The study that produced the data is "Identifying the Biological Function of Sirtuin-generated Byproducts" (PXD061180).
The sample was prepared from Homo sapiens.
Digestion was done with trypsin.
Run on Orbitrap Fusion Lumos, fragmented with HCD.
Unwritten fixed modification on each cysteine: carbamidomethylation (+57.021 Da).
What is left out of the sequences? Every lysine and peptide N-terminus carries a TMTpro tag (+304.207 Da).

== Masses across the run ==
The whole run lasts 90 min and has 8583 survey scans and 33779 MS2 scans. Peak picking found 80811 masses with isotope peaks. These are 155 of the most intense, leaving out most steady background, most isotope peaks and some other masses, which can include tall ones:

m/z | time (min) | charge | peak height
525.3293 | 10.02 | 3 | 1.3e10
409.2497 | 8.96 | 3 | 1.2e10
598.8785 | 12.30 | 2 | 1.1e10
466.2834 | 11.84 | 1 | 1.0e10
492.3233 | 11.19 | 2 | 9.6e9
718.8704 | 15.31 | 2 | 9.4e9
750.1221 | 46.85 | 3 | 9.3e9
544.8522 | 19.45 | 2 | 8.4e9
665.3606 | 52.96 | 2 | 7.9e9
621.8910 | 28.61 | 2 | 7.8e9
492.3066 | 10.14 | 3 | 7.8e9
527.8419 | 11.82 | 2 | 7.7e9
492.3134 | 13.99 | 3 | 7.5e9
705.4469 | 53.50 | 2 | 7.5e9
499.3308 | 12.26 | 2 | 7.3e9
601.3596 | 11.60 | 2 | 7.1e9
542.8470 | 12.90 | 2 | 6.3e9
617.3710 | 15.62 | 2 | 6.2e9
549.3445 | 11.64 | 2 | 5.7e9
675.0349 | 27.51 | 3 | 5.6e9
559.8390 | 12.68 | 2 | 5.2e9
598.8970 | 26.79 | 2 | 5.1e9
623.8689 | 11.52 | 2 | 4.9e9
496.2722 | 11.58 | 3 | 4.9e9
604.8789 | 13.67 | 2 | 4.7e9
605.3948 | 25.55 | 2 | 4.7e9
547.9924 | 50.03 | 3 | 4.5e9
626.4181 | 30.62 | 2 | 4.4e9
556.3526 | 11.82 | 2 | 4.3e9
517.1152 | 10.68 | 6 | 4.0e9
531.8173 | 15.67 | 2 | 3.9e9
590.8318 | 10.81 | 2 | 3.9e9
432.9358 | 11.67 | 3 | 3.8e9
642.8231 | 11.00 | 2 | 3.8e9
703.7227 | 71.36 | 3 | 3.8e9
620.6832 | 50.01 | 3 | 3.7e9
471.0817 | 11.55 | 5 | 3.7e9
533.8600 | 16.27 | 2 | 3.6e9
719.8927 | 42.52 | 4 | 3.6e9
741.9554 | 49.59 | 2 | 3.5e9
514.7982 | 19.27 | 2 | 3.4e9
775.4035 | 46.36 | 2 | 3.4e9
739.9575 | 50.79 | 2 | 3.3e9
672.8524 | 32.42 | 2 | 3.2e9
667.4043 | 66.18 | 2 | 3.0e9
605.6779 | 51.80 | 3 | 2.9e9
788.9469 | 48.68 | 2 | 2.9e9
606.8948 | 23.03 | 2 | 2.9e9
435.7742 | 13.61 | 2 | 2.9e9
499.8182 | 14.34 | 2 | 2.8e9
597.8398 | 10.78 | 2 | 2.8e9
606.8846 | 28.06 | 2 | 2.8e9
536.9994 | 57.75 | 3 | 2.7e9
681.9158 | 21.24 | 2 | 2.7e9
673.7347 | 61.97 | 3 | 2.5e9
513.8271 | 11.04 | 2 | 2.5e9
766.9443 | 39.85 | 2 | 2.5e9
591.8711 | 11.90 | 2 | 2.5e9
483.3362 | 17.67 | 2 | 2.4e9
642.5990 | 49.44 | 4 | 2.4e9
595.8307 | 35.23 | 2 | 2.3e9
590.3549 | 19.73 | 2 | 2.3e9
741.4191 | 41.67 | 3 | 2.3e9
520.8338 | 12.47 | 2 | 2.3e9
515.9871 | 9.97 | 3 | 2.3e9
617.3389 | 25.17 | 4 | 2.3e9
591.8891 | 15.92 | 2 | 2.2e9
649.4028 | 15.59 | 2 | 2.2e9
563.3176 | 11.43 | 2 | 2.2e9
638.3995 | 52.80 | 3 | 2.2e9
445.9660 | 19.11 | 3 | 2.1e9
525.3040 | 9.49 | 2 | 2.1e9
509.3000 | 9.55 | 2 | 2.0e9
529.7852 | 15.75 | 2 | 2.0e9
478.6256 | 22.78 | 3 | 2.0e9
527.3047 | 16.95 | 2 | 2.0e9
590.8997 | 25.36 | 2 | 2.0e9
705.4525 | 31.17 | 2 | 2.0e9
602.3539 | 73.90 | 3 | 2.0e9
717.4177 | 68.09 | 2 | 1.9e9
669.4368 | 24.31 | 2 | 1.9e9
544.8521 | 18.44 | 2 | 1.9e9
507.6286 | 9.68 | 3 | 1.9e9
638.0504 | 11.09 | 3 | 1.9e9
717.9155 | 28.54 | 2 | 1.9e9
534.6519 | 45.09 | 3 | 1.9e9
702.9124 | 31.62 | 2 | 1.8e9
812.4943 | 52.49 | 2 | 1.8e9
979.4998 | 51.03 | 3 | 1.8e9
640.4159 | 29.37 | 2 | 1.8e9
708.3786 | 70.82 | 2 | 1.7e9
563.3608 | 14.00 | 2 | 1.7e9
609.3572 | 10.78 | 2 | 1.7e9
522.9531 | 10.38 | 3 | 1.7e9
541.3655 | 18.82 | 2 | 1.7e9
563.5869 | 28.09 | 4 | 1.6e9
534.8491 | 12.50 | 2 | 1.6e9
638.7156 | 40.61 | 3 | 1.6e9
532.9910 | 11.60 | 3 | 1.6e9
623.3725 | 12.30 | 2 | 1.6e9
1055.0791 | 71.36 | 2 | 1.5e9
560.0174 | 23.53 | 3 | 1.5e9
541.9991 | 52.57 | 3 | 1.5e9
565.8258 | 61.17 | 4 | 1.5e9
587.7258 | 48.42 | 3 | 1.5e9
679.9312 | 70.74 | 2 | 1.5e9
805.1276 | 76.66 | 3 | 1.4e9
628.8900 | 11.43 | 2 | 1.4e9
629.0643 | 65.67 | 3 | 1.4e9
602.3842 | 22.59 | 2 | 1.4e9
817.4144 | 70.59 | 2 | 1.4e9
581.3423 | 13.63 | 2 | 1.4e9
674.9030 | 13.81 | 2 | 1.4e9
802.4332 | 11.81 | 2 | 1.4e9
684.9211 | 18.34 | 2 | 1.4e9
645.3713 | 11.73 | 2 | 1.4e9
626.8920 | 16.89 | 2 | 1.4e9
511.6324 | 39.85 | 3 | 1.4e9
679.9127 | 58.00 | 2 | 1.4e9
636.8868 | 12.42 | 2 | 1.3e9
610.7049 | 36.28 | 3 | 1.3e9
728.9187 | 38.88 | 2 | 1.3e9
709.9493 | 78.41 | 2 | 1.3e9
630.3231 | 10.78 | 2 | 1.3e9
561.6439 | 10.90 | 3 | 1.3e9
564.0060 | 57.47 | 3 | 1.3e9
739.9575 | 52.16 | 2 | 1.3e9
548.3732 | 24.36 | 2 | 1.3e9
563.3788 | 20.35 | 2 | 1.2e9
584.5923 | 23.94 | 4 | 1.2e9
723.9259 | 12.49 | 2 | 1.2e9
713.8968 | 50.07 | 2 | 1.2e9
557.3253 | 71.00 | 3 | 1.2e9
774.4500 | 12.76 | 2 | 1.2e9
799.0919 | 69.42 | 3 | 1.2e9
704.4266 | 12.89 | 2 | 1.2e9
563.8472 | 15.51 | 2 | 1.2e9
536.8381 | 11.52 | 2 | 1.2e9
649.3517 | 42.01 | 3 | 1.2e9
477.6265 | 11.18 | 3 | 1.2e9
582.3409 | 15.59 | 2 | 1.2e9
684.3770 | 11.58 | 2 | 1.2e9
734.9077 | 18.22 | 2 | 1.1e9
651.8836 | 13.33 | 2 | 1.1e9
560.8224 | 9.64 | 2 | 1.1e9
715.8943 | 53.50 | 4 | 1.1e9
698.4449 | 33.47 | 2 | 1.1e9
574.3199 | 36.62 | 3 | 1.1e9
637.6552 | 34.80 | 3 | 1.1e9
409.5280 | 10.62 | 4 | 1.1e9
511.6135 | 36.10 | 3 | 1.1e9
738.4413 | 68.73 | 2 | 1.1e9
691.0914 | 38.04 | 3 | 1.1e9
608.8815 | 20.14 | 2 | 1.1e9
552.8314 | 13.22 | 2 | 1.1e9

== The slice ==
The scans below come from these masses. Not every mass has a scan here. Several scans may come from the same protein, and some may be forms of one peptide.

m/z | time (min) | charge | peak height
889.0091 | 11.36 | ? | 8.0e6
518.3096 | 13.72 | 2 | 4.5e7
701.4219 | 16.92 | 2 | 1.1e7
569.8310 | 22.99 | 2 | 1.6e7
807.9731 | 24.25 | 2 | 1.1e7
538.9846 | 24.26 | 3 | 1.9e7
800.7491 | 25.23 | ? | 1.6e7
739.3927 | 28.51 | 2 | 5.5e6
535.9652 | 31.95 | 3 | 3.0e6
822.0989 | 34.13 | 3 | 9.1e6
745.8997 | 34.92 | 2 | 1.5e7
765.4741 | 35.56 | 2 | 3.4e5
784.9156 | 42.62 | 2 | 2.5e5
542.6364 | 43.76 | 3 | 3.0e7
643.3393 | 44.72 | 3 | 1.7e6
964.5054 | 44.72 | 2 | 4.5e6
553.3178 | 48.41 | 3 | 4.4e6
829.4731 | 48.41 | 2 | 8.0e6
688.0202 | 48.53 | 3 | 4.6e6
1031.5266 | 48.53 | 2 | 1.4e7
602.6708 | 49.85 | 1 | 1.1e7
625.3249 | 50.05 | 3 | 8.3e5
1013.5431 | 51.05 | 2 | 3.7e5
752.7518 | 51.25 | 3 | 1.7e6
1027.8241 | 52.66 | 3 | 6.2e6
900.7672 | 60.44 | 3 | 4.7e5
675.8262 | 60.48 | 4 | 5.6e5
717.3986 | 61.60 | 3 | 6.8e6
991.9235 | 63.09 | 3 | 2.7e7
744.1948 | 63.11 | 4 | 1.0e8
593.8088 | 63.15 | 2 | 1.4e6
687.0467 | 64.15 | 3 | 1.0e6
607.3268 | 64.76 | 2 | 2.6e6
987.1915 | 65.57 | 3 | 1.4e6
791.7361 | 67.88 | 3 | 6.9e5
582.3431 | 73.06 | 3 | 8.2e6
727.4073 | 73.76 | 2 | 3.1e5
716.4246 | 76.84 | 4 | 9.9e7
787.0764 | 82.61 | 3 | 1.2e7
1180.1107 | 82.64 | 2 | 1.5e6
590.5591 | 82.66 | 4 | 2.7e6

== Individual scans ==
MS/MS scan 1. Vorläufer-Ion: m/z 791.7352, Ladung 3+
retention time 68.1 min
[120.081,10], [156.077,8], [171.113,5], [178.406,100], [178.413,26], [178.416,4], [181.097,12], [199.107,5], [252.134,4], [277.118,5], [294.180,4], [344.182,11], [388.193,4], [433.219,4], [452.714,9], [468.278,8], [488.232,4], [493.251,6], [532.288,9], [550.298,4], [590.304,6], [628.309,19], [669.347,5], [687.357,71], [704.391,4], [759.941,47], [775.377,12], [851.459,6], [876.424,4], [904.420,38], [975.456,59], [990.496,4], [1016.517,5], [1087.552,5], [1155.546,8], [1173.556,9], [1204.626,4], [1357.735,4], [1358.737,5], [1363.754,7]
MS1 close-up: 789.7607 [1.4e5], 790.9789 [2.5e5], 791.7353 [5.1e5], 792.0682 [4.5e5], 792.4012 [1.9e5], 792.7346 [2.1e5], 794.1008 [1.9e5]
ID: YCFEAPTLATLDPPHTVH (0.99)
From: DNA repair and recombination protein RAD54B (RAD54B, Q9Y620)
Fragment assignments: y1 = 156.08, y4 = 493.25, y5 = 590.30, y6 = 687.36, y6^2 = 344.18, y9 = 1016.52, y10 = 1087.55, b1 = 468.28, b2 = 628.31, b3 = 775.38, b4 = 904.42, b5 = 975.46, b7 = 1173.56, y6-H2O = 669.35, b7-H2O = 1155.55, a4 = 876.42, int(PT-CO) = 171.11, int(PT-H2O) = 181.10, int(PT) = 199.11, int(FE) = 277.12, int(PPHT) = 433.22, int(PPHTV) = 532.29, Imm-F = 120.08

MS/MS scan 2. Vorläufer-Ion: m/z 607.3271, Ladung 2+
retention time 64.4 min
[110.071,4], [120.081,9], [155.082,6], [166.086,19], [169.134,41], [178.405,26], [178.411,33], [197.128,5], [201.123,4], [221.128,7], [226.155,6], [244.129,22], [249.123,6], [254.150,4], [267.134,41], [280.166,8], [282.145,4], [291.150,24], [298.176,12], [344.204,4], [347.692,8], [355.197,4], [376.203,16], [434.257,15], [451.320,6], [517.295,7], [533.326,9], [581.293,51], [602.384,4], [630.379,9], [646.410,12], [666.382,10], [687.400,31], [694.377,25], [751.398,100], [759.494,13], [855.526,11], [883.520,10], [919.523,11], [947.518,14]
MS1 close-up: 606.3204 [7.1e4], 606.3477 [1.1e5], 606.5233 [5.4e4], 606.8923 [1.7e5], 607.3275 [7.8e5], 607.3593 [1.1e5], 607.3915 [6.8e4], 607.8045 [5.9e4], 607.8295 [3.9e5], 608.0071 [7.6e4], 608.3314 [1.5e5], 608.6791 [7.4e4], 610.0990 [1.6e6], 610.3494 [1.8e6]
ID: EM(ox)LGPVTF (0.99)
From: Ribonucleases P/MRP protein subunit POP1 (POP1, Q99575)
Fragment assignments: y1 = 166.09, y2 = 267.13, b1 = 434.26, b2 = 581.29, b3 = 694.38, b4 = 751.40, b6 = 947.52, y2-H2O = 249.12, b2-CH4SO = 517.30, b3-CH4SO = 630.38, b4-CH4SO = 687.40, b6-CH4SO = 883.52, a3 = 666.38, a6 = 919.52, int(GP) = 155.08, int(PV-CO) = 169.13, int(PV) = 197.13, int(VT) = 201.12, int(GPV) = 254.15, int(PVT-H2O) = 280.17, int(PVT) = 298.18, int(GPVT) = 355.20, Imm-F = 120.08

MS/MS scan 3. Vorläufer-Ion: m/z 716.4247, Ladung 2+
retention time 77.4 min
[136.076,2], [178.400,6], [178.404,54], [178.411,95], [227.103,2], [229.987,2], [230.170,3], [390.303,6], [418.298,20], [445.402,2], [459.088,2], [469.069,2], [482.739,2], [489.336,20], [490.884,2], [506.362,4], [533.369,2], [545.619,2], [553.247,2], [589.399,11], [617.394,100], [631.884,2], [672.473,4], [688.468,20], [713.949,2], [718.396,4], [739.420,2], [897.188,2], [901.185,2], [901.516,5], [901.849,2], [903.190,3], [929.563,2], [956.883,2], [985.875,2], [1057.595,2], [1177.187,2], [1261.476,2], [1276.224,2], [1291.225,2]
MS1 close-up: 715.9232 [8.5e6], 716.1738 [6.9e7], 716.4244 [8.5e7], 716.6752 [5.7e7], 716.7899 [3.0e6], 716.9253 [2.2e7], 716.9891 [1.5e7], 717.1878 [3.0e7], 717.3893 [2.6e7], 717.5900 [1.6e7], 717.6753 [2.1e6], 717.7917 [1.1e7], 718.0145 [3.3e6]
ID: not identified

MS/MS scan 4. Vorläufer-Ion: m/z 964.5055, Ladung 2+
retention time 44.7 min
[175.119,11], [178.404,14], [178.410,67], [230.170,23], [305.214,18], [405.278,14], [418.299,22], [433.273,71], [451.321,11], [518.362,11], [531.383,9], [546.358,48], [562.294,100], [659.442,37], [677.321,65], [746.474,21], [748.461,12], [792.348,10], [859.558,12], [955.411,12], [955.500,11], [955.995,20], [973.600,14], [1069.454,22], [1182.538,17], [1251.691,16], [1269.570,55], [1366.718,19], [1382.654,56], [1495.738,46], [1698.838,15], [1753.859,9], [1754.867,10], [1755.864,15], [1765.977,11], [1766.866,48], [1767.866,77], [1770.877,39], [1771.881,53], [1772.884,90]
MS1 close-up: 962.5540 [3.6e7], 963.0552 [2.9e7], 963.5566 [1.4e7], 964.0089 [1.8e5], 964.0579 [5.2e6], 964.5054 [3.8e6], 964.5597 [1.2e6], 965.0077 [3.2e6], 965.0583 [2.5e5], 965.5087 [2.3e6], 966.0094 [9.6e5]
ID: QILSLNYDDSTAAGR (0.99)
From: WASH complex subunit 5 (WASHC5, Q12768)
Fragment assignments: y1 = 175.12, y6 = 562.29, y7 = 677.32, y8 = 792.35, y9 = 955.41, y10 = 1069.45, y11 = 1182.54, y12 = 1269.57, y13 = 1382.65, y14 = 1495.74, b1 = 433.27, b2 = 546.36, b3 = 659.44, b4 = 746.47, b5 = 859.56, b6 = 973.60, b8 = 1251.69, b9 = 1366.72, a1 = 405.28, a2 = 518.36, precursor-H2O^2 = 955.50, precursor-NH3^2 = 956.00, tag ion = 305.21

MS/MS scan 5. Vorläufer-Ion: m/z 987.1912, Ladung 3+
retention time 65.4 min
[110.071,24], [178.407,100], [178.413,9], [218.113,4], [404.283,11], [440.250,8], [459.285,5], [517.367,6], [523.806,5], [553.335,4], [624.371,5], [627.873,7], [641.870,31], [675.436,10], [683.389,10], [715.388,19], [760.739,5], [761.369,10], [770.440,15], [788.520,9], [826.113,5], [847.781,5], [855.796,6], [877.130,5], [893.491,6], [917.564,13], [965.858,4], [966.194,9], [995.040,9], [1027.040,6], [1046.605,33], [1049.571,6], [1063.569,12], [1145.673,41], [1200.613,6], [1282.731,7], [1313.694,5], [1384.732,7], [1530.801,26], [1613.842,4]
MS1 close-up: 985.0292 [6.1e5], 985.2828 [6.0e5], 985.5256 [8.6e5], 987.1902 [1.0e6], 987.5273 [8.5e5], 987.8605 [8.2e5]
ID: VIGTLEEVHM(ox)PQNGINHPGITALAQ (0.99)
From: Ran GTPase-activating protein 1 (RANGAP1, P46060)
Fragment assignments: y2 = 218.11, y8 = 770.44, y15 = 1530.80, b1 = 404.28, b2 = 517.37, b4 = 675.44, b5 = 788.52, b6 = 917.56, b7 = 1046.61, b8 = 1145.67, b9 = 1282.73, b9^2 = 641.87, b10^2 = 715.39, b16^2 = 1027.04, y16-CH4SO = 1613.84, precursor-CH4SO^3 = 965.86, int(PGITA) = 440.25, int(PGITAL) = 553.34, Imm-H = 110.07, precursor-CH4SO^3 13C = 966.19

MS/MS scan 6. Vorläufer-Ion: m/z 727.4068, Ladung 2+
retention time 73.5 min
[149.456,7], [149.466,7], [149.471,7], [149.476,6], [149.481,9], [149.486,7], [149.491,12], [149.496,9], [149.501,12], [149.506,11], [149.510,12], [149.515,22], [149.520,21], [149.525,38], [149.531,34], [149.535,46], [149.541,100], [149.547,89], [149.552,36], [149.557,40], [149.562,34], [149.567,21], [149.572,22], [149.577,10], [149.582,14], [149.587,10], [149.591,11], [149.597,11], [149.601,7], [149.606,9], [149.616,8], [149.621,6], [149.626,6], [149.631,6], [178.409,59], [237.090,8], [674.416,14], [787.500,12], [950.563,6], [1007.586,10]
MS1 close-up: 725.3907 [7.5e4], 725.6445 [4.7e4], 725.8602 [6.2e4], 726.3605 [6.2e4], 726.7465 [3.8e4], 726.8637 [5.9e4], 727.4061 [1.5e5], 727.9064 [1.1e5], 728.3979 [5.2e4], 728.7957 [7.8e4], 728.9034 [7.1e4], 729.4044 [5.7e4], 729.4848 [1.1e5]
ID: AIANLYGPLM(ox)A (0.70); alternatively something unlisted (0.30)
From: Ran GTPase-activating protein 1 (RANGAP1, P46060), if the peptide is right
Fragment assignments: y2 = 237.09, b4 = 674.42, b5 = 787.50, b6 = 950.56, b7 = 1007.59

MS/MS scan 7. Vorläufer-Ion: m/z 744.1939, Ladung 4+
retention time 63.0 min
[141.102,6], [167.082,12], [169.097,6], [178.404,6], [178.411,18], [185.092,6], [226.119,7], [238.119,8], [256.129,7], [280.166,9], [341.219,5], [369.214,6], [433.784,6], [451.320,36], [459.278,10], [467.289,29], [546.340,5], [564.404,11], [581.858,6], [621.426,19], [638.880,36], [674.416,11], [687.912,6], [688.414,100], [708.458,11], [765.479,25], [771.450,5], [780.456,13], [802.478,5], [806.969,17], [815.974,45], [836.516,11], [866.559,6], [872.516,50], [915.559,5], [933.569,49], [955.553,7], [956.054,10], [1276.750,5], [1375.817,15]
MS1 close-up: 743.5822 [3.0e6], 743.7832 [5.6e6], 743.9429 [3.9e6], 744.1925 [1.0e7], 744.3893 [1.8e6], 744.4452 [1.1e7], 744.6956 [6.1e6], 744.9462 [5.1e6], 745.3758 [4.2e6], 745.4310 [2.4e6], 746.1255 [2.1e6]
ID: EKPQANVPSALPSLPAGSGLK (0.98)
From: Craniofacial development protein 1 (CFDP1, Q9UEE9)
Fragment assignments: y1 = 451.32, y2 = 564.40, y3 = 621.43, y4 = 708.46, y5 = 765.48, y6 = 836.52, y7 = 933.57, y7^2 = 467.29, b2 = 866.56, b2^2 = 433.78, b4^2 = 546.34, b5^2 = 581.86, b6 = 1276.75, b6^2 = 638.88, b7 = 1375.82, b7^2 = 688.41, b9^2 = 780.46, b10^2 = 815.97, b11^2 = 872.52, y7-H2O = 915.56, b9-H2O^2 = 771.45, b10-H2O^2 = 806.97, b13-H2O^2 = 955.55, b13-NH3^2 = 956.05, int(PA-CO) = 141.10, int(PS-H2O) = 167.08, int(PA) = 169.10, int(PS) = 185.09, int(PQ) = 226.12, int(PSA-H2O) = 238.12, int(PSA) = 256.13, int(PSAL) = 369.21

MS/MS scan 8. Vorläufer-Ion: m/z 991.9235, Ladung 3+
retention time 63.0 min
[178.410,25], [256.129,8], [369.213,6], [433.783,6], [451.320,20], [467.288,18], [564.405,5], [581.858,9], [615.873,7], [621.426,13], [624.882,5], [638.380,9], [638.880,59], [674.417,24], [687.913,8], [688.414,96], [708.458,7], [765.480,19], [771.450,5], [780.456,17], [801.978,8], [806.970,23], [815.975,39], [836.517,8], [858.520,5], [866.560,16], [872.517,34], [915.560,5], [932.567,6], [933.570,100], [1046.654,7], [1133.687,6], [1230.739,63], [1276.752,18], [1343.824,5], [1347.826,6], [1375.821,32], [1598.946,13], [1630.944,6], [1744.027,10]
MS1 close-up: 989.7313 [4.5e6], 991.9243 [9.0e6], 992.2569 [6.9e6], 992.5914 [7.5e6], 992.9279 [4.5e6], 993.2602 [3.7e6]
Same neutral mass as scan 7, in a different charge state and at about the same time. Shared peaks include scan 7's y1, y2, y3, y4, y5, y6, y7 and y7^2.
ID: EKPQANVPSALPSLPAGSGLK (0.99)
From: Craniofacial development protein 1 (CFDP1, Q9UEE9)
Fragment assignments: y1 = 451.32, y2 = 564.41, y3 = 621.43, y4 = 708.46, y5 = 765.48, y6 = 836.52, y7 = 933.57, y7^2 = 467.29, y8 = 1046.65, y9 = 1133.69, y10 = 1230.74, y10^2 = 615.87, y11 = 1343.82, y14 = 1598.95, b2 = 866.56, b2^2 = 433.78, b5^2 = 581.86, b6 = 1276.75, b6^2 = 638.88, b7 = 1375.82, b7^2 = 688.41, b9^2 = 780.46, b10 = 1630.94, b10^2 = 815.98, b11 = 1744.03, b11^2 = 872.52, y7-H2O = 915.56, b9-H2O^2 = 771.45, b10-H2O^2 = 806.97, a7 = 1347.83, int(PSA) = 256.13, int(PSAL) = 369.21

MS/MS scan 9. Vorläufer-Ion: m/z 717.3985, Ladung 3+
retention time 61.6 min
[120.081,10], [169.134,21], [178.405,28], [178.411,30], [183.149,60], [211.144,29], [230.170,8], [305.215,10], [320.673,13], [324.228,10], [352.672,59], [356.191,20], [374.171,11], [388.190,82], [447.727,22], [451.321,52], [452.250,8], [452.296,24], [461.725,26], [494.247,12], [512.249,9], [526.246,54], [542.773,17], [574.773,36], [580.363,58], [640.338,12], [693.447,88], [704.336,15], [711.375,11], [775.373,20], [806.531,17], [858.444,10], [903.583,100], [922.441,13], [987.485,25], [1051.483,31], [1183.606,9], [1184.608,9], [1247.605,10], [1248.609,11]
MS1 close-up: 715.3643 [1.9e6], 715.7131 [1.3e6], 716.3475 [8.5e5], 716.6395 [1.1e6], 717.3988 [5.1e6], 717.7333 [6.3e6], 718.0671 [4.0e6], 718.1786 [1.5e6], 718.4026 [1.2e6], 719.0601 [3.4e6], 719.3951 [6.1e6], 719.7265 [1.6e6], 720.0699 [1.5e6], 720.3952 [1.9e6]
ID: M(ox)HDAFEPVPILEK (0.99)
From: Vam6/Vps39-like protein (VPS39, Q96JC1)
Fragment assignments: y1 = 451.32, y2 = 580.36, y3 = 693.45, y4 = 806.53, y5 = 903.58, y5^2 = 452.30, b1 = 452.25, b3 = 704.34, b3^2 = 352.67, b4 = 775.37, b4^2 = 388.19, b5 = 922.44, b5^2 = 461.73, b6 = 1051.48, b6^2 = 526.25, b7^2 = 574.77, b8 = 1247.61, b3-CH4SO = 640.34, b4-CH4SO = 711.38, b5-CH4SO = 858.44, b6-CH4SO = 987.49, b8-CH4SO = 1183.61, int(PI-CO) = 183.15, int(PI) = 211.14, int(PIL) = 324.23, int(FEP) = 374.17, Imm-F = 120.08, tag ion = 305.22, b8-CH4SO 13C = 1184.61, b8 13C = 1248.61

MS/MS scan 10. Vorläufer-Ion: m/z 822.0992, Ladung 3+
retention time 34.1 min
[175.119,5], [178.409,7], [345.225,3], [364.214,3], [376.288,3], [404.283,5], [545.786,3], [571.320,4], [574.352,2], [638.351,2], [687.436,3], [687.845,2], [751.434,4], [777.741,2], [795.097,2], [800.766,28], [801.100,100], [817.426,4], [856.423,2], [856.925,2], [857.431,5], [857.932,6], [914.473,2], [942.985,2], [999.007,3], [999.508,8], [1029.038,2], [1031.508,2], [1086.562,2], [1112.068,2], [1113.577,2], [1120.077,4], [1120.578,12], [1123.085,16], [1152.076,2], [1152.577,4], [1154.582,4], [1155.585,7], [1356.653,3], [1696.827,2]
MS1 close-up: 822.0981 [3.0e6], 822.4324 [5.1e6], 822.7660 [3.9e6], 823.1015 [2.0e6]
ID: VSM(ox)LPSGVGPEYAERPEVAR (0.90)
From: Rho guanine nucleotide exchange factor 18 (ARHGEF18, Q6ZSZ5)
Fragment assignments: y1 = 175.12, y3 = 345.23, y5 = 571.32, y6^2 = 364.21, y9^2 = 545.79, y16^2 = 857.43, b1 = 404.28, b3 = 638.35, b4 = 751.43, y12-NH3 = 1356.65, y16-NH3 = 1696.83, b3-CH4SO = 574.35, b4-CH4SO = 687.44, a1 = 376.29, precursor-CH4SO^3 = 800.77, y16^2 13C = 857.93

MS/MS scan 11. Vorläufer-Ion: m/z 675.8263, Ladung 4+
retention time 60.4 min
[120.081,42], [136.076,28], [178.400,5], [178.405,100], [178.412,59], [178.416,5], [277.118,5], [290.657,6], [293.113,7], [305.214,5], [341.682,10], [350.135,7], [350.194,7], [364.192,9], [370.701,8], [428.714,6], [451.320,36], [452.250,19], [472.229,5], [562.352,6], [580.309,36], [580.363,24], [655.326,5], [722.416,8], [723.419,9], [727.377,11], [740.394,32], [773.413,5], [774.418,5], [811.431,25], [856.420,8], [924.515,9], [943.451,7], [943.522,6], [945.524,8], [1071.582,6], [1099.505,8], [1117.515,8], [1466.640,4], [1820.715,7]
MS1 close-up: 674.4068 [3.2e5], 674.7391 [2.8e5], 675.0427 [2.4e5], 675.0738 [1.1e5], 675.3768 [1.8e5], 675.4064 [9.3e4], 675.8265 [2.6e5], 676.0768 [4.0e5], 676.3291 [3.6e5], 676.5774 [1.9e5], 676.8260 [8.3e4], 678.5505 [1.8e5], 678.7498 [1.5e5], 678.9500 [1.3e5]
ID: M(ox)QFESSSYEGYFLACEK (0.99)
From: Interleukin-18 (IL18, Q14116)
Fragment assignments: y1 = 451.32, y2 = 580.36, y3 = 740.39, y3^2 = 370.70, y4 = 811.43, y5 = 924.52, y6 = 1071.58, b1 = 452.25, b2 = 580.31, b3 = 727.38, b4 = 856.42, b5 = 943.45, b7 = 1117.52, b10 = 1466.64, y2-H2O = 562.35, b7-H2O = 1099.51, int(FE) = 277.12, int(YE) = 293.11, int(YEG) = 350.14, Imm-F = 120.08, Imm-Y = 136.08, tag ion = 305.21

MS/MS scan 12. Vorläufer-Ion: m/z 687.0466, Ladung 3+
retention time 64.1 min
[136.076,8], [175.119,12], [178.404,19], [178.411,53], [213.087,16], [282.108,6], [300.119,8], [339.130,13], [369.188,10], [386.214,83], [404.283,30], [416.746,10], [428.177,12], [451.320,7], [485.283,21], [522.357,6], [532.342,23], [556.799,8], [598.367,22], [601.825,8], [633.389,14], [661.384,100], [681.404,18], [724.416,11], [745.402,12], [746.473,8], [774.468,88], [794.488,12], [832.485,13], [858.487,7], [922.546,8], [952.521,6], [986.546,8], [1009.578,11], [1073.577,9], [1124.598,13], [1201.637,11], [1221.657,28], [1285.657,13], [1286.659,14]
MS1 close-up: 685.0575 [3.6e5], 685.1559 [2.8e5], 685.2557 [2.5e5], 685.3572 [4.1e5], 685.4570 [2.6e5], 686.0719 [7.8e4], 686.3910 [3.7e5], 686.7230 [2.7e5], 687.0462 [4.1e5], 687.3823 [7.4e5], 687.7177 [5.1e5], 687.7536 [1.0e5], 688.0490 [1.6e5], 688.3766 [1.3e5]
ID: VQELPDSGALM(ox)LVPNR (0.99)
From: AP-4 complex subunit beta-1 (AP4B1, Q9Y6B7)
Fragment assignments: y1 = 175.12, y3 = 386.21, y4 = 485.28, y5 = 598.37, y6 = 745.40, y7 = 858.49, y12 = 1285.66, b1 = 404.28, b2 = 532.34, b3 = 661.38, b4 = 774.47, b6 = 986.55, b7 = 1073.58, b9 = 1201.64, y3-NH3 = 369.19, y6-CH4SO = 681.40, y7-CH4SO = 794.49, y9-CH4SO = 922.55, y10-CH4SO = 1009.58, y11-CH4SO = 1124.60, y12-CH4SO = 1221.66, a3 = 633.39, a4 = 746.47, int(PD) = 213.09, int(PDS-H2O) = 282.11, int(PDS) = 300.12, int(PDSGA) = 428.18, y12 13C = 1286.66

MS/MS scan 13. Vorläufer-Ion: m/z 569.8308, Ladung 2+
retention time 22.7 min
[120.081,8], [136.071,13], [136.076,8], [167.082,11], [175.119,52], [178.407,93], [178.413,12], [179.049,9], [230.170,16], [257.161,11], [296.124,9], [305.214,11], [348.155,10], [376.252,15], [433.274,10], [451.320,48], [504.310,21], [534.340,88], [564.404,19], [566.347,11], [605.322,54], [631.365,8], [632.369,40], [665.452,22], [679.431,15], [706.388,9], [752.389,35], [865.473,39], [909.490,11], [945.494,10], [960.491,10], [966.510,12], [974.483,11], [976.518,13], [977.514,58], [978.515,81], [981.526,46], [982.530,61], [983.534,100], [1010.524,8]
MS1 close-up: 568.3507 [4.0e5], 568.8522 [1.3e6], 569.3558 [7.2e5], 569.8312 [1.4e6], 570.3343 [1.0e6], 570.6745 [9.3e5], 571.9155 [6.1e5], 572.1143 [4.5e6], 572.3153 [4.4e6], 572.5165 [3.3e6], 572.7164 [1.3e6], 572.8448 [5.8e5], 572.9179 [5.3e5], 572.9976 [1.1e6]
ID: QGDFLVR (0.95)
From: Tyrosine-protein kinase Fer (FER, P16591)
Fragment assignments: y1 = 175.12, y4 = 534.34, y6 = 706.39, b1 = 433.27, b3 = 605.32, b4 = 752.39, b5 = 865.47, y2-NH3 = 257.16, Imm-F = 120.08, tag ion = 305.21

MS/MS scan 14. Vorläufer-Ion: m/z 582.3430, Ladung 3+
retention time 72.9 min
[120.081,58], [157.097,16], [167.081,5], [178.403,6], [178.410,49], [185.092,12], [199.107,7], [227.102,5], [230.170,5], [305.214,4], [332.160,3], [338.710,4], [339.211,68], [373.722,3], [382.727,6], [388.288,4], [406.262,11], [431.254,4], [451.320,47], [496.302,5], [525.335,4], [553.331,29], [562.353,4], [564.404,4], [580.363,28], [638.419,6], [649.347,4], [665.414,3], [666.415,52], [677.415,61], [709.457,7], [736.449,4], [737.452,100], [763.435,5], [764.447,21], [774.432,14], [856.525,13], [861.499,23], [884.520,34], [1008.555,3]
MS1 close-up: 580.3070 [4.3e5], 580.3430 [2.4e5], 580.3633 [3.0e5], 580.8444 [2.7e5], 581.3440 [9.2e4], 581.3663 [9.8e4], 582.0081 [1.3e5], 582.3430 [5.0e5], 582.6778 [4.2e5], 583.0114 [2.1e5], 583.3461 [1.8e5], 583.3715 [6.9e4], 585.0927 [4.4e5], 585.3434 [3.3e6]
ID: TFLAFPSPEK (0.99)
From: Ran GTPase-activating protein 1 (RANGAP1, P46060)
Fragment assignments: y1 = 451.32, y2 = 580.36, y3 = 677.42, y3^2 = 339.21, y4 = 764.45, y4^2 = 382.73, y5 = 861.50, y5^2 = 431.25, b1 = 406.26, b2 = 553.33, b3 = 666.42, b4 = 737.45, b5 = 884.52, y2-H2O = 562.35, y4-H2O^2 = 373.72, a2 = 525.34, a3 = 638.42, a4 = 709.46, a5 = 856.53, int(PS-CO) = 157.10, int(PS-H2O) = 167.08, int(PS) = 185.09, int(PE-CO) = 199.11, int(PE) = 227.10, int(FPS) = 332.16, Imm-F = 120.08, tag ion = 305.21

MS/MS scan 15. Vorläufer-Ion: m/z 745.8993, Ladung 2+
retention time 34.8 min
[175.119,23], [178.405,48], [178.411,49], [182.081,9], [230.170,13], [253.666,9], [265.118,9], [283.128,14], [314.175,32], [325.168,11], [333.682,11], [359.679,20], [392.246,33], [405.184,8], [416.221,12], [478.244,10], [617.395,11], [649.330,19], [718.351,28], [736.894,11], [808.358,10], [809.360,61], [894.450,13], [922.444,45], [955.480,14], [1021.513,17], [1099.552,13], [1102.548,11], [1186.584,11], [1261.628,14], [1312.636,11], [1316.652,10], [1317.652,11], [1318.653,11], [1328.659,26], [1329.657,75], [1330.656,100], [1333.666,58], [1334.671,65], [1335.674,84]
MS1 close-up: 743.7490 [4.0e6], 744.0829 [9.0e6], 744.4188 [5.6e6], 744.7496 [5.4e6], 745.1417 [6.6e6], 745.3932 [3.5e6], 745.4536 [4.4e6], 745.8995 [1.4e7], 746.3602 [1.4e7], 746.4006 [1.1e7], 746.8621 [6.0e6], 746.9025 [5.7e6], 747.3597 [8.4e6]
ID: SFNSNTFLTR (0.75); alternatively something unlisted (0.25)
From: Ran GTPase-activating protein 1 (RANGAP1, P46060), if the peptide is right
Fragment assignments: y1 = 175.12, y9 = 1099.55, b1 = 392.25, b6 = 955.48, b7 = 1102.55, precursor-H2O^2 = 736.89

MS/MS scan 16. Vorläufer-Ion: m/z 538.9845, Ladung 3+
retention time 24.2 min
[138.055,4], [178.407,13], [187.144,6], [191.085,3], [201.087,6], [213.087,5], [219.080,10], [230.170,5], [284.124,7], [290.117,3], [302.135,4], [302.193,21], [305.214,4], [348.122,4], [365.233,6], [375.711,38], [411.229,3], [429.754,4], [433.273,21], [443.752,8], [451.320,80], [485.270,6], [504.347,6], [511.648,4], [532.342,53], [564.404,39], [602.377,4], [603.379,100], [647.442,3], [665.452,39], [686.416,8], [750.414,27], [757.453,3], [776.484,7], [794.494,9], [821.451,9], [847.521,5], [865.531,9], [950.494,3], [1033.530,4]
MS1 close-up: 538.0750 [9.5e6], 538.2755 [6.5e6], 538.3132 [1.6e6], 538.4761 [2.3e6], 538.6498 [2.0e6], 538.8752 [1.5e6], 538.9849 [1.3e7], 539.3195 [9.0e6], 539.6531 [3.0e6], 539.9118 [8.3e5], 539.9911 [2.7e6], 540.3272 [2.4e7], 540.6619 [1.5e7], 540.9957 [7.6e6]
ID: GAVAM(ox)AETLK (0.99)
From: Ran GTPase-activating protein 1 (RANGAP1, P46060)
Fragment assignments: y1 = 451.32, y2 = 564.40, y3 = 665.45, y4 = 794.49, y5 = 865.53, b2 = 433.27, b3 = 532.34, b4 = 603.38, b5 = 750.41, b6 = 821.45, b7 = 950.49, y3-H2O = 647.44, y4-H2O = 776.48, y5-H2O = 847.52, b5-CH4SO = 686.42, b6-CH4SO = 757.45, b8-H2O = 1033.53, a3 = 504.35, int(AM(ox)-CO) = 191.09, int(AE) = 201.09, int(AM(ox)) = 219.08, int(AET-H2O) = 284.12, int(AM(ox)A) = 290.12, int(AET) = 302.14, int(M(ox)AE) = 348.12, tag ion = 305.21

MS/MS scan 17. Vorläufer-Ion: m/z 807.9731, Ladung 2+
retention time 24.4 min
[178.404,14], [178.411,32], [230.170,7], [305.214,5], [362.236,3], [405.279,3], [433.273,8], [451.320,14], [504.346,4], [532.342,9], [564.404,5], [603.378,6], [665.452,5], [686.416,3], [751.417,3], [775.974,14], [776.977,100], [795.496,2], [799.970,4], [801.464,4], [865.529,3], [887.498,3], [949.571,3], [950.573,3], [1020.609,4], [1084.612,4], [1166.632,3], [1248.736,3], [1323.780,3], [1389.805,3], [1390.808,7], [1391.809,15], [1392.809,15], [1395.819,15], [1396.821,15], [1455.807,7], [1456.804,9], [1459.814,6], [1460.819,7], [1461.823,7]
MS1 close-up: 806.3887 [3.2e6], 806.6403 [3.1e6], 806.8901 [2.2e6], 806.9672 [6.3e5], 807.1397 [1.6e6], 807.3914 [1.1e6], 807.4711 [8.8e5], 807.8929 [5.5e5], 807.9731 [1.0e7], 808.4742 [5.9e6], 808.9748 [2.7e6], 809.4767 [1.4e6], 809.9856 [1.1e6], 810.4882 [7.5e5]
Same neutral mass as scan 16, at another charge and at about the same time. Shared peaks include that scan's b2, b3, b4, y1, y2, y3 and y5.
ID: GAVAM(ox)AETLK (0.99)
From: Ran GTPase-activating protein 1 (RANGAP1, P46060)
Fragment assignments: y1 = 451.32, y2 = 564.40, y3 = 665.45, y5 = 865.53, b1 = 362.24, b2 = 433.27, b3 = 532.34, b4 = 603.38, b5-CH4SO = 686.42, a2 = 405.28, a3 = 504.35, precursor-CH4SO^2 = 775.97, tag ion = 305.21

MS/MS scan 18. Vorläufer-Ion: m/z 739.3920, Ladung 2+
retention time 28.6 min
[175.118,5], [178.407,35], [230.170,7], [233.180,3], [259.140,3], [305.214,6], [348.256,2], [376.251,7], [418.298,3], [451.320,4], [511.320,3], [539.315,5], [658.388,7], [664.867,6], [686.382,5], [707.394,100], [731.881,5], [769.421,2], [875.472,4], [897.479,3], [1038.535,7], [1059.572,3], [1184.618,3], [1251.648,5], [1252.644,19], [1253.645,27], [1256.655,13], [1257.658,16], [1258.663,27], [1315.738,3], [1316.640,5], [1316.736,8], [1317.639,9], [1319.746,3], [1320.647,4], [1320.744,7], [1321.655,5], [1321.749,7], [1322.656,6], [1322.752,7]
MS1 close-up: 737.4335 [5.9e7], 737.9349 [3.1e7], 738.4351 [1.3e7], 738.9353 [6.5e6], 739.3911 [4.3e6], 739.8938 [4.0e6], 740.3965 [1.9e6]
ID: AYFM(ox)QLQTR (0.90)
From: DNA-directed RNA polymerase III subunit RPC10 (POLR3K, Q9Y2Y1)
Fragment assignments: y1 = 175.12, b1 = 376.25, b2 = 539.32, b3 = 686.38, y2-NH3 = 259.14, y7-CH4SO = 875.47, y8-CH4SO = 1038.54, b4-CH4SO = 769.42, b5-CH4SO = 897.48, b7-H2O = 1184.62, a1 = 348.26, a2 = 511.32, a3 = 658.39, precursor-CH4SO^2 = 707.39, tag ion = 305.21

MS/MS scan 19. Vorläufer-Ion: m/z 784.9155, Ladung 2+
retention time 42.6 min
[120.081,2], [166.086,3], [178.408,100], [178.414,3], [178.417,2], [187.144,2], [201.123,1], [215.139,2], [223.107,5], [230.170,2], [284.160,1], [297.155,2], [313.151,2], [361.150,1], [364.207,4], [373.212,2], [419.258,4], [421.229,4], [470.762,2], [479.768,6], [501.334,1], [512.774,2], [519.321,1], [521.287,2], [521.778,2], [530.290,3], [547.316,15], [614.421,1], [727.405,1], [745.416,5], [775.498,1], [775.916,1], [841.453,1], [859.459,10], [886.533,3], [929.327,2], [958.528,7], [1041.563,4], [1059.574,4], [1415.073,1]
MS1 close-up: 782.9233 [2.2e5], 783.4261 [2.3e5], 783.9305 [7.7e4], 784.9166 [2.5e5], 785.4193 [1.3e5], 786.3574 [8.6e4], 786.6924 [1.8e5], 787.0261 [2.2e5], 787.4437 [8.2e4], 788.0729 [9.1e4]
ID: NQPTNVTLSSGF (0.99)
From: Ribonucleases P/MRP protein subunit POP1 (POP1, Q99575)
Fragment assignments: y1 = 166.09, y2 = 223.11, b1 = 419.26, b2 = 547.32, b4 = 745.42, b5 = 859.46, b6 = 958.53, b7 = 1059.57, b2-NH3 = 530.29, b4-H2O = 727.41, b5-H2O = 841.45, b7-H2O = 1041.56, a2 = 519.32, precursor-H2O^2 = 775.92, int(PTN) = 313.15, Imm-F = 120.08

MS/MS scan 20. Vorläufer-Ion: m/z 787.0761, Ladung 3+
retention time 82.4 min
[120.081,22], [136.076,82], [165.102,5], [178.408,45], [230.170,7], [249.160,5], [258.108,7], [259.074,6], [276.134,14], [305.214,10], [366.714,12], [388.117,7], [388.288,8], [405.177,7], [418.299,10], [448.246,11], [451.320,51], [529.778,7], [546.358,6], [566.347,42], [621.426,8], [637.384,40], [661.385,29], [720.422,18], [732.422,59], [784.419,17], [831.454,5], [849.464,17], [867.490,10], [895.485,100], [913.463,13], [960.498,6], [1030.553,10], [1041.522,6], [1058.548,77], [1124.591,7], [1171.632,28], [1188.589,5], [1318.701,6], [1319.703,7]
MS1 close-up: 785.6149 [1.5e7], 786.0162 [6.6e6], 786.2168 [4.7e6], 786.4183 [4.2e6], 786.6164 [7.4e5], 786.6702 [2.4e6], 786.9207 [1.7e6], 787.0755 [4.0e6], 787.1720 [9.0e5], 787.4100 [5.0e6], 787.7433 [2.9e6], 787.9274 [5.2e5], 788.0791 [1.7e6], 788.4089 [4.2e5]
ID: LQDAYYIFQEM(ox)ADK (0.99)
From: Coatomer subunit epsilon (COPE, O14579)
Fragment assignments: y1 = 451.32, y2 = 566.35, y3 = 637.38, y4 = 784.42, y5 = 913.46, y6 = 1041.52, y7 = 1188.59, b1 = 418.30, b2 = 546.36, b3 = 661.39, b4 = 732.42, b5 = 895.49, b6 = 1058.55, b7 = 1171.63, b8 = 1318.70, y4-CH4SO = 720.42, y5-CH4SO = 849.46, y7-CH4SO = 1124.59, a5 = 867.49, a6 = 1030.55, int(QE) = 258.11, int(FQ) = 276.13, int(FQE) = 405.18, Imm-F = 120.08, Imm-Y = 136.08, tag ion = 305.21, b8 13C = 1319.70

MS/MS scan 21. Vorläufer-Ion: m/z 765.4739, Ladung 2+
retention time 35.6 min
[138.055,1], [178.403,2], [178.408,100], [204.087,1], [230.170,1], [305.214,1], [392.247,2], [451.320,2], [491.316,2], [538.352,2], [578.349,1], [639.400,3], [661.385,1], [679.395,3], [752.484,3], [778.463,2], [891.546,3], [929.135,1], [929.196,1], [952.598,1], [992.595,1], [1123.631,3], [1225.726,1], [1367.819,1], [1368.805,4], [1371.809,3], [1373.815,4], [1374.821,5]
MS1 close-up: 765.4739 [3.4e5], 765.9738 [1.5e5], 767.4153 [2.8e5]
ID: SVSTVLTSK (0.99)
From: Hemoglobin subunit alpha (HBA1, P69905) (or a close relative)
Fragment assignments: y1 = 451.32, y2 = 538.35, y3 = 639.40, y4 = 752.48, y6 = 952.60, b1 = 392.25, b2 = 491.32, b3 = 578.35, b4 = 679.40, b5 = 778.46, b6 = 891.55, b7 = 992.60, b4-H2O = 661.39, tag ion = 305.21

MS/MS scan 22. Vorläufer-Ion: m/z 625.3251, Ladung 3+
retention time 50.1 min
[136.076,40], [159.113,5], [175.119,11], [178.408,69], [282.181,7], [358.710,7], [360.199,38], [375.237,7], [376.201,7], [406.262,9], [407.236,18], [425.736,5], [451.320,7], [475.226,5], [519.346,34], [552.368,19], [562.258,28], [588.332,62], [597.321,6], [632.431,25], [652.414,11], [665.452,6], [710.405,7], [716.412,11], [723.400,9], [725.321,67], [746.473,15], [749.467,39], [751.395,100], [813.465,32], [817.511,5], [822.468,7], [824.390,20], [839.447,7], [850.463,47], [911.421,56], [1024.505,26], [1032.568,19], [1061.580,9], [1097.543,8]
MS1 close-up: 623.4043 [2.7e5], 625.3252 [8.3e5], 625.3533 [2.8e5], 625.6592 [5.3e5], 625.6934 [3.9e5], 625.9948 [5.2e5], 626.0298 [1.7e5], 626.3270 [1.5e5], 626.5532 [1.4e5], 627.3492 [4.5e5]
ID: PGEYVLSVYSDGQR (0.99)
From: Tyrosine-protein kinase Fer (FER, P16591)
Fragment assignments: y1 = 175.12, y3 = 360.20, y4 = 475.23, y5 = 562.26, y6 = 725.32, y7 = 824.39, y8 = 911.42, y9 = 1024.51, b3 = 588.33, b4 = 751.40, b5 = 850.46, b7-H2O = 1032.57, a4 = 723.40, a5 = 822.47, Imm-Y = 136.08

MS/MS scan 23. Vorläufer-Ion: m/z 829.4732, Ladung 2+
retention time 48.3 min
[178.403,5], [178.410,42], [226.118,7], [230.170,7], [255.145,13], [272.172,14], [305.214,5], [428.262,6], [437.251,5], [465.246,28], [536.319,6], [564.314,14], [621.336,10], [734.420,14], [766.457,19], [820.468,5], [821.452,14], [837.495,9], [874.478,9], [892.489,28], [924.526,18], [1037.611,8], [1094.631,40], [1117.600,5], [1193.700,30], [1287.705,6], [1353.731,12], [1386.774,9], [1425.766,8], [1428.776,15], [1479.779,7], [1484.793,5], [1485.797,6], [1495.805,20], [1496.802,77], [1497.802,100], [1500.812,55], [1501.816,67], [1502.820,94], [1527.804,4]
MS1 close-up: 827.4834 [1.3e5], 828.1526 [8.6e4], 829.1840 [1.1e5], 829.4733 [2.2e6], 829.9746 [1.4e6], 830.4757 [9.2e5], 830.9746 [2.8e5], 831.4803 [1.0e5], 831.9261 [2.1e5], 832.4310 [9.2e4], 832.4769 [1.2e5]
ID: CVGLSAPQLGVPR (0.99)
From: Peptide deformylase, mitochondrial (PDF, Q9HBH1)
Fragment assignments: y2 = 272.17, y4 = 428.26, y7 = 766.46, y8 = 837.50, y9 = 924.53, y10 = 1037.61, y11 = 1094.63, y12 = 1193.70, b1 = 465.25, b2 = 564.31, b3 = 621.34, b4 = 734.42, b5 = 821.45, b6 = 892.49, b8 = 1117.60, b10 = 1287.71, b11 = 1386.77, y2-NH3 = 255.15, b6-H2O = 874.48, a1 = 437.25, a2 = 536.32, precursor-H2O^2 = 820.47, tag ion = 305.21

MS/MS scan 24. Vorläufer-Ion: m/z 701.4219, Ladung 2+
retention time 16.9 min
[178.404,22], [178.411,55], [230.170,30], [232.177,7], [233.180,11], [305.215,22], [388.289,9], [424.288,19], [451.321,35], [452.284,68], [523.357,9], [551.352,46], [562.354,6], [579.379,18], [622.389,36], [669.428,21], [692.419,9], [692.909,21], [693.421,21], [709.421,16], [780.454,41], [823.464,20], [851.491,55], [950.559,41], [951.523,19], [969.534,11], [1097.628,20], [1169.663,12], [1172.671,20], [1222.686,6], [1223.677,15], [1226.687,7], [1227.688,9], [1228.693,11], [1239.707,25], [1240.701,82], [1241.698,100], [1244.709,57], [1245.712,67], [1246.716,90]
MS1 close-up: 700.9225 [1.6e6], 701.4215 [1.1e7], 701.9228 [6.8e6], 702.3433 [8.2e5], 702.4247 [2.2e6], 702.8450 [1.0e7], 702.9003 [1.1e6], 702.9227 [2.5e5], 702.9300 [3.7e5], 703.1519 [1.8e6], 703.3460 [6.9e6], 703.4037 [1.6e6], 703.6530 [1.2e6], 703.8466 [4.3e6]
ID: FVASNQK (0.99)
From: Leukocyte surface antigen CD47 (CD47, Q08722)
Fragment assignments: y1 = 451.32, y2 = 579.38, y3 = 693.42, y4 = 780.45, y5 = 851.49, y6 = 950.56, b1 = 452.28, b2 = 551.35, b3 = 622.39, b4 = 709.42, b5 = 823.46, b6 = 951.52, y2-NH3 = 562.35, a1 = 424.29, a2 = 523.36, precursor-H2O^2 = 692.42, precursor-NH3^2 = 692.91, tag ion = 305.22

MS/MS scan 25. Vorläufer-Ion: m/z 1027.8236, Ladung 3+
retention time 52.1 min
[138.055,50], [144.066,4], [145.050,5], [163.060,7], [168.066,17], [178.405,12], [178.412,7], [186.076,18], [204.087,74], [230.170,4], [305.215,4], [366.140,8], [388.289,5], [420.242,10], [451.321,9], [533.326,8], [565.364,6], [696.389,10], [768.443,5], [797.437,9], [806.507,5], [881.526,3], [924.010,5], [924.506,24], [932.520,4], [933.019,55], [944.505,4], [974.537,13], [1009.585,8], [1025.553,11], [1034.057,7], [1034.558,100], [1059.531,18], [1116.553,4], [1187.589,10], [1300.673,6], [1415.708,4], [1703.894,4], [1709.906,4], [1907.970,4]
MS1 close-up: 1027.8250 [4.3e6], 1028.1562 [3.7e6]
ID: DIYTFDGALN(HexNAc2Hex5)K (0.90)
From: Leukocyte surface antigen CD47 (CD47, Q08722)
Fragment assignments: y1 = 451.32, y2 = 565.36, y5 = 806.51, b1 = 420.24, b2 = 533.33, b3 = 696.39, b4 = 797.44, b5 = 944.51, b6 = 1059.53, b7 = 1116.55, b8 = 1187.59, b9 = 1300.67, HexNAc fragment oxonium = 138.06, HexNAc fragment oxonium = 144.07, HexNAc-2H2O oxonium = 168.07, HexNAc-H2O oxonium = 186.08, HexNAc oxonium = 204.09, HexHexNAc oxonium = 366.14, Y0^2 = 933.02, Y1^2 = 1034.56, tag ion = 305.22

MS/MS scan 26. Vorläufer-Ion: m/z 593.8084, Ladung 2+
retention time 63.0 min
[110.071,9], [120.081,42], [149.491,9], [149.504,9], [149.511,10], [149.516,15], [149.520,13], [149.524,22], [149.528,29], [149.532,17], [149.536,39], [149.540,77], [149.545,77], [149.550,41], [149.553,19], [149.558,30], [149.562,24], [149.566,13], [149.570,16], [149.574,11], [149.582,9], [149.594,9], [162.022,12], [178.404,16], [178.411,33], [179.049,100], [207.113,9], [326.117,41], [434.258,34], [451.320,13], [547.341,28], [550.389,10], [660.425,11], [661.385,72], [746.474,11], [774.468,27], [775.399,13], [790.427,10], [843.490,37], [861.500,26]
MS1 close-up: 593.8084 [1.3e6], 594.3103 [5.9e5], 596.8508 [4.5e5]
ID: ELNLSFC (0.99)
From: Ran GTPase-activating protein 1 (RANGAP1, P46060)
Fragment assignments: y1 = 179.05, y2 = 326.12, b1 = 434.26, b2 = 547.34, b3 = 661.39, b4 = 774.47, b5 = 861.50, b5-H2O = 843.49, a4 = 746.47, Imm-F = 120.08

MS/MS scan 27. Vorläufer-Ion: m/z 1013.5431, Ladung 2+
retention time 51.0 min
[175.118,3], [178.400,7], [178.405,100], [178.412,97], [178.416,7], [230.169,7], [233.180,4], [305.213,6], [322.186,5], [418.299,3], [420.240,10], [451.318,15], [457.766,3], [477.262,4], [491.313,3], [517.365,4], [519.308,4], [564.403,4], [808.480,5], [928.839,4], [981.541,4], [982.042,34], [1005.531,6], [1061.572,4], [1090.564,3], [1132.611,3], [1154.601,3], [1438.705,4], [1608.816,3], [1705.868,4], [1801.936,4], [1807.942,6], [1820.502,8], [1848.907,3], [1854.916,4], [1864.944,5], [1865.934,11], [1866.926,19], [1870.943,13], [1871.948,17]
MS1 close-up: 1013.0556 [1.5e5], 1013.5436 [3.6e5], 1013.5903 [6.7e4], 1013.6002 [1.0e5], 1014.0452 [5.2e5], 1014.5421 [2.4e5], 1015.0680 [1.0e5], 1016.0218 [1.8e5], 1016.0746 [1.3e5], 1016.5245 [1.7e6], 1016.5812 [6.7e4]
ID: DVM(ox)FYLETQQK (0.90)
From: BRCA1-associated protein (BRAP, Q7Z569)
Fragment assignments: y1 = 451.32, y4 = 808.48, b1 = 420.24, b2 = 519.31, b7-CH4SO = 1154.60, a2 = 491.31, precursor-CH4SO^2 = 981.54, tag ion = 305.21

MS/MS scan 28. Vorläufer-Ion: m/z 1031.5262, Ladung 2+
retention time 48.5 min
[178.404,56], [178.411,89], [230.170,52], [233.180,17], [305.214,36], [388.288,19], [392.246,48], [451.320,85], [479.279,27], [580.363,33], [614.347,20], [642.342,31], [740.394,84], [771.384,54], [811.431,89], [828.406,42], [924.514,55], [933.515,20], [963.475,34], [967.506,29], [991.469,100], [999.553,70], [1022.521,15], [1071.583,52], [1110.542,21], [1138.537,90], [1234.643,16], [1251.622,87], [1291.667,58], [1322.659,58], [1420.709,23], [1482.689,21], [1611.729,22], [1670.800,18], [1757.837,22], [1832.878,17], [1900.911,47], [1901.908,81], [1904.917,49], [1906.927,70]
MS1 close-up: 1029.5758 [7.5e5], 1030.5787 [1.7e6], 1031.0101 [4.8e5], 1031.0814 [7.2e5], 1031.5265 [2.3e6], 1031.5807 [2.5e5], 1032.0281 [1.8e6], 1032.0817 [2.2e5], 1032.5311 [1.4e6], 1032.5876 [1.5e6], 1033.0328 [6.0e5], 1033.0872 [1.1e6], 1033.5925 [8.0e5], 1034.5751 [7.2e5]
Against scan 11, the neutral mass is about 638.24 Da lighter. Recurring here: that scan's y1, y2, y3, y4, y5 and y6. Shifted by that mass: scan 11's b7 to 479.28 (b2 here), b10 to 828.41 (b5 here).
ID: SSYEGYFLACEK (0.99)
From: Interleukin-18 (IL18, Q14116)
Fragment assignments: y1 = 451.32, y2 = 580.36, y3 = 740.39, y4 = 811.43, y5 = 924.51, y6 = 1071.58, y7 = 1234.64, y8 = 1291.67, y9 = 1420.71, y11 = 1670.80, b1 = 392.25, b2 = 479.28, b3 = 642.34, b4 = 771.38, b5 = 828.41, b6 = 991.47, b7 = 1138.54, b8 = 1251.62, b9 = 1322.66, b10 = 1482.69, b11 = 1611.73, a3 = 614.35, a6 = 963.48, a7 = 1110.54, precursor-H2O^2 = 1022.52, tag ion = 305.21

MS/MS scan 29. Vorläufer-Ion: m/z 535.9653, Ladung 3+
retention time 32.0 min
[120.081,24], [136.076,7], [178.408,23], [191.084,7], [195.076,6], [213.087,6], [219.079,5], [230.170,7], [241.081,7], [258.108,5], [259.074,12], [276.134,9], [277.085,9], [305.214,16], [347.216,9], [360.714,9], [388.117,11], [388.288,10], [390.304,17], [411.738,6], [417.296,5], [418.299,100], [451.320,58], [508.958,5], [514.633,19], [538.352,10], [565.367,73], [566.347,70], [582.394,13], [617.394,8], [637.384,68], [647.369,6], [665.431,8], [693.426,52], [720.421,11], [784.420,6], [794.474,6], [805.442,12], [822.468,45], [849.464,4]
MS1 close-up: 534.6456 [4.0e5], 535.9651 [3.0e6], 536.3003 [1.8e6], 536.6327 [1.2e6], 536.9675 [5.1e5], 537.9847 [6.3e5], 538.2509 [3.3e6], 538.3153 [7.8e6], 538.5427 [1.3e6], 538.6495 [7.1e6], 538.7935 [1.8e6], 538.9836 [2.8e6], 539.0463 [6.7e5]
Compared with scan 20, this peptide measures about 753.33 Da lighter. Recurring here: scan 20's b1, y1, y2, y3 and y4. Shifted by that mass: scan 20's b8 to 565.37 (b2 here).
ID: IFQEM(ox)ADK (0.99)
From: Coatomer subunit epsilon (COPE, O14579)
Fragment assignments: y1 = 451.32, y2 = 566.35, y3 = 637.38, y4 = 784.42, b1 = 418.30, b2 = 565.37, b3 = 693.43, b4 = 822.47, y4-CH4SO = 720.42, y5-CH4SO = 849.46, b4-NH3 = 805.44, a1 = 390.30, a3 = 665.43, a4 = 794.47, precursor-CH4SO^3 = 514.63, int(M(ox)A-CO) = 191.08, int(M(ox)A) = 219.08, int(QE) = 258.11, int(EM(ox)-H2O) = 259.07, int(FQ) = 276.13, int(EM(ox)) = 277.09, Imm-F = 120.08, tag ion = 305.21

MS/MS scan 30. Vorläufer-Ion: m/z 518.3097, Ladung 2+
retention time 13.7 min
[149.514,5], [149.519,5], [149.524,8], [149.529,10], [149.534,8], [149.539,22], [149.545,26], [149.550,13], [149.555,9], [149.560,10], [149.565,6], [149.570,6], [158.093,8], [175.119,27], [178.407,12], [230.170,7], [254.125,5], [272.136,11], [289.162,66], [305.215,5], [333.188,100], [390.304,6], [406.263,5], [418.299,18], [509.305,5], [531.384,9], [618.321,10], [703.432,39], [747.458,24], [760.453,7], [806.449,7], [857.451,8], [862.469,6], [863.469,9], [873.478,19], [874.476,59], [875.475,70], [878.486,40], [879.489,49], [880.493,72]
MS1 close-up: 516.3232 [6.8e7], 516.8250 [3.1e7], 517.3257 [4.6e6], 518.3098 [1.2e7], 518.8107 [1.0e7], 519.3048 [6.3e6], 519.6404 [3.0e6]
ID: IIGDGTR (0.95)
From: Ribonucleases P/MRP protein subunit POP1 (POP1, Q99575)
Fragment assignments: y1 = 175.12, y3 = 333.19, y6 = 618.32, b1 = 418.30, b2 = 531.38, b4 = 703.43, b5 = 760.45, y1-NH3 = 158.09, a1 = 390.30, precursor-H2O^2 = 509.31, tag ion = 305.22

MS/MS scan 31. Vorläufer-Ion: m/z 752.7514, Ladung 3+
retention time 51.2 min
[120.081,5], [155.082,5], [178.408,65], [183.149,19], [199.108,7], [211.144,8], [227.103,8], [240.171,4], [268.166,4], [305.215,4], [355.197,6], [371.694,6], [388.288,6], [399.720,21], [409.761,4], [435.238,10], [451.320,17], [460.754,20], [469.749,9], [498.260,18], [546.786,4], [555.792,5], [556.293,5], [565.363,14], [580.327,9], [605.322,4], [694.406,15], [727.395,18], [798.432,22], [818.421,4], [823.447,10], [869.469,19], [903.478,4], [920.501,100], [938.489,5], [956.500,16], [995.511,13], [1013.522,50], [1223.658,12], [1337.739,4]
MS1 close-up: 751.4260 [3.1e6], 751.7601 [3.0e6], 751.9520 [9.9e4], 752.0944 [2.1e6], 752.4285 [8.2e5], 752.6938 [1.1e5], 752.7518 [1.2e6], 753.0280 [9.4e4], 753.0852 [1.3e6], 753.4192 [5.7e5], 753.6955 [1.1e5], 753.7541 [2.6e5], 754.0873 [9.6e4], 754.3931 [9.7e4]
ID: TSSFAASGPLIPEENK (0.99)
From: AP-4 complex subunit beta-1 (AP4B1, Q9Y6B7)
Fragment assignments: y1 = 451.32, y2 = 565.36, y3 = 694.41, y4 = 823.45, y5 = 920.50, y5^2 = 460.75, b3 = 580.33, b4 = 727.40, b5 = 798.43, b6 = 869.47, b7 = 956.50, b8 = 1013.52, b10 = 1223.66, y5-NH3 = 903.48, b7-H2O = 938.49, b8-H2O = 995.51, int(GP) = 155.08, int(PL-CO) = 183.15, int(PE-CO) = 199.11, int(PL) = 211.14, int(PE) = 227.10, int(GPL) = 268.17, int(SGPL) = 355.20, Imm-F = 120.08, tag ion = 305.22

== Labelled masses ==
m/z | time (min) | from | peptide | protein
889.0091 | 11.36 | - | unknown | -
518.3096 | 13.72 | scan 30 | IIGDGTR | POP1
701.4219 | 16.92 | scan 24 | FVASNQK | CD47
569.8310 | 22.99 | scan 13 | QGDFLVR | FER
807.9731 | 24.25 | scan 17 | GAVAM(ox)AETLK | RANGAP1
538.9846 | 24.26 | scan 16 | GAVAM(ox)AETLK | RANGAP1
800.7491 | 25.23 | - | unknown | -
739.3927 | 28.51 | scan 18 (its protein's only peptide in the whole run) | AYFM(ox)QLQTR | POLR3K (rests on one peptide)
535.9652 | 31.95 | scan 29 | IFQEM(ox)ADK | COPE
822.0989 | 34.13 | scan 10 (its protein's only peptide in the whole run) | VSM(ox)LPSGVGPEYAERPEVAR | ARHGEF18 (rests on one peptide)
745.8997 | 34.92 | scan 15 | SFNSNTFLTR (uncertain) | RANGAP1, if the peptide is right
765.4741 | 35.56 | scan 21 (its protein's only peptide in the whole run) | SVSTVLTSK | HBA1 (or a close relative) (rests on one peptide)
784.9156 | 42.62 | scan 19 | NQPTNVTLSSGF | POP1
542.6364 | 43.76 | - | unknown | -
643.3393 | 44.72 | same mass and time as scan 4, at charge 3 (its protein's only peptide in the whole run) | QILSLNYDDSTAAGR | WASHC5 (rests on one peptide)
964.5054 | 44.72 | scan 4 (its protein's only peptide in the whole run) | QILSLNYDDSTAAGR | WASHC5 (rests on one peptide)
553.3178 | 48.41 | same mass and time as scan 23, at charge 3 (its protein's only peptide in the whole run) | CVGLSAPQLGVPR | PDF (rests on one peptide)
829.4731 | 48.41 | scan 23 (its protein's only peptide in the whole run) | CVGLSAPQLGVPR | PDF (rests on one peptide)
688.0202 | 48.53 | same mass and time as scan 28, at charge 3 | SSYEGYFLACEK | IL18
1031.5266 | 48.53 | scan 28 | SSYEGYFLACEK | IL18
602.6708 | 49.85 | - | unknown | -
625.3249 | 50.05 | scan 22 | PGEYVLSVYSDGQR | FER
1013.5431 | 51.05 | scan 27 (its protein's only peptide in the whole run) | DVM(ox)FYLETQQK | BRAP (rests on one peptide)
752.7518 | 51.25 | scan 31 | TSSFAASGPLIPEENK | AP4B1
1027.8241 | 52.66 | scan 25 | DIYTFDGALN(HexNAc2Hex5)K | CD47
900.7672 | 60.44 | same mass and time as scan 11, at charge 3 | M(ox)QFESSSYEGYFLACEK | IL18
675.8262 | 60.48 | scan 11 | M(ox)QFESSSYEGYFLACEK | IL18
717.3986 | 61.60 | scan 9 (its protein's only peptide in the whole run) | M(ox)HDAFEPVPILEK | VPS39 (rests on one peptide)
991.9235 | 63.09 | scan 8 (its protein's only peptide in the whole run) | EKPQANVPSALPSLPAGSGLK | CFDP1 (rests on one peptide)
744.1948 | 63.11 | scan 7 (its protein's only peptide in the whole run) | EKPQANVPSALPSLPAGSGLK | CFDP1 (rests on one peptide)
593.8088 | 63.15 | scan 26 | ELNLSFC | RANGAP1
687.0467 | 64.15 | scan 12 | VQELPDSGALM(ox)LVPNR | AP4B1
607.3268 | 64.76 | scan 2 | EM(ox)LGPVTF | POP1
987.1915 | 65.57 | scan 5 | VIGTLEEVHM(ox)PQNGINHPGITALAQ | RANGAP1
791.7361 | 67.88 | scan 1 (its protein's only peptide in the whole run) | YCFEAPTLATLDPPHTVH | RAD54B (rests on one peptide)
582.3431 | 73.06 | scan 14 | TFLAFPSPEK | RANGAP1
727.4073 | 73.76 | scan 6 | AIANLYGPLM(ox)A (uncertain) | RANGAP1, if the peptide is right
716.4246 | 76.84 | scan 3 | unknown | -
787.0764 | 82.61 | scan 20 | LQDAYYIFQEM(ox)ADK | COPE
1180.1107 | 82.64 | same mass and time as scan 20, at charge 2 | LQDAYYIFQEM(ox)ADK | COPE
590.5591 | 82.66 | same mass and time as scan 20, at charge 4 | LQDAYYIFQEM(ox)ADK | COPE

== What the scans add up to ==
- Scans 2, 19 and 30: 3 peptides of Ribonucleases P/MRP protein subunit POP1 (POP1, Q99575). These scans cover residues 15-26, 303-310 and 399-405 of its 1024 residues.
- Scans 5, 14, 16, 17 and 26: 4 peptides of Ran GTPase-activating protein 1 (RANGAP1, P46060). These scans cover residues 206-230, 252-261, 297-303 and 436-445 of its 587 residues. Scans 6 and 15 may belong here too.
- Scans 11 and 28: 2 peptides of Interleukin-18 (IL18, Q14116). These scans cover residues 149-165 of its 193 residues.
- Scans 12 and 31: 2 peptides of AP-4 complex subunit beta-1 (AP4B1, Q9Y6B7). These scans cover residues 591-606 and 609-624 of its 739 residues.
- Scans 13 and 22: 2 peptides of Tyrosine-protein kinase Fer (FER, P16591). These scans cover residues 477-483 and 489-502 of its 822 residues.
- Scans 20 and 29: 2 peptides of Coatomer subunit epsilon (COPE, O14579). These scans cover residues 198-211 of its 308 residues.
- Scans 24 and 25: 2 peptides of Leukocyte surface antigen CD47 (CD47, Q08722). These scans cover residues 64-74 and 291-297 of its 323 residues.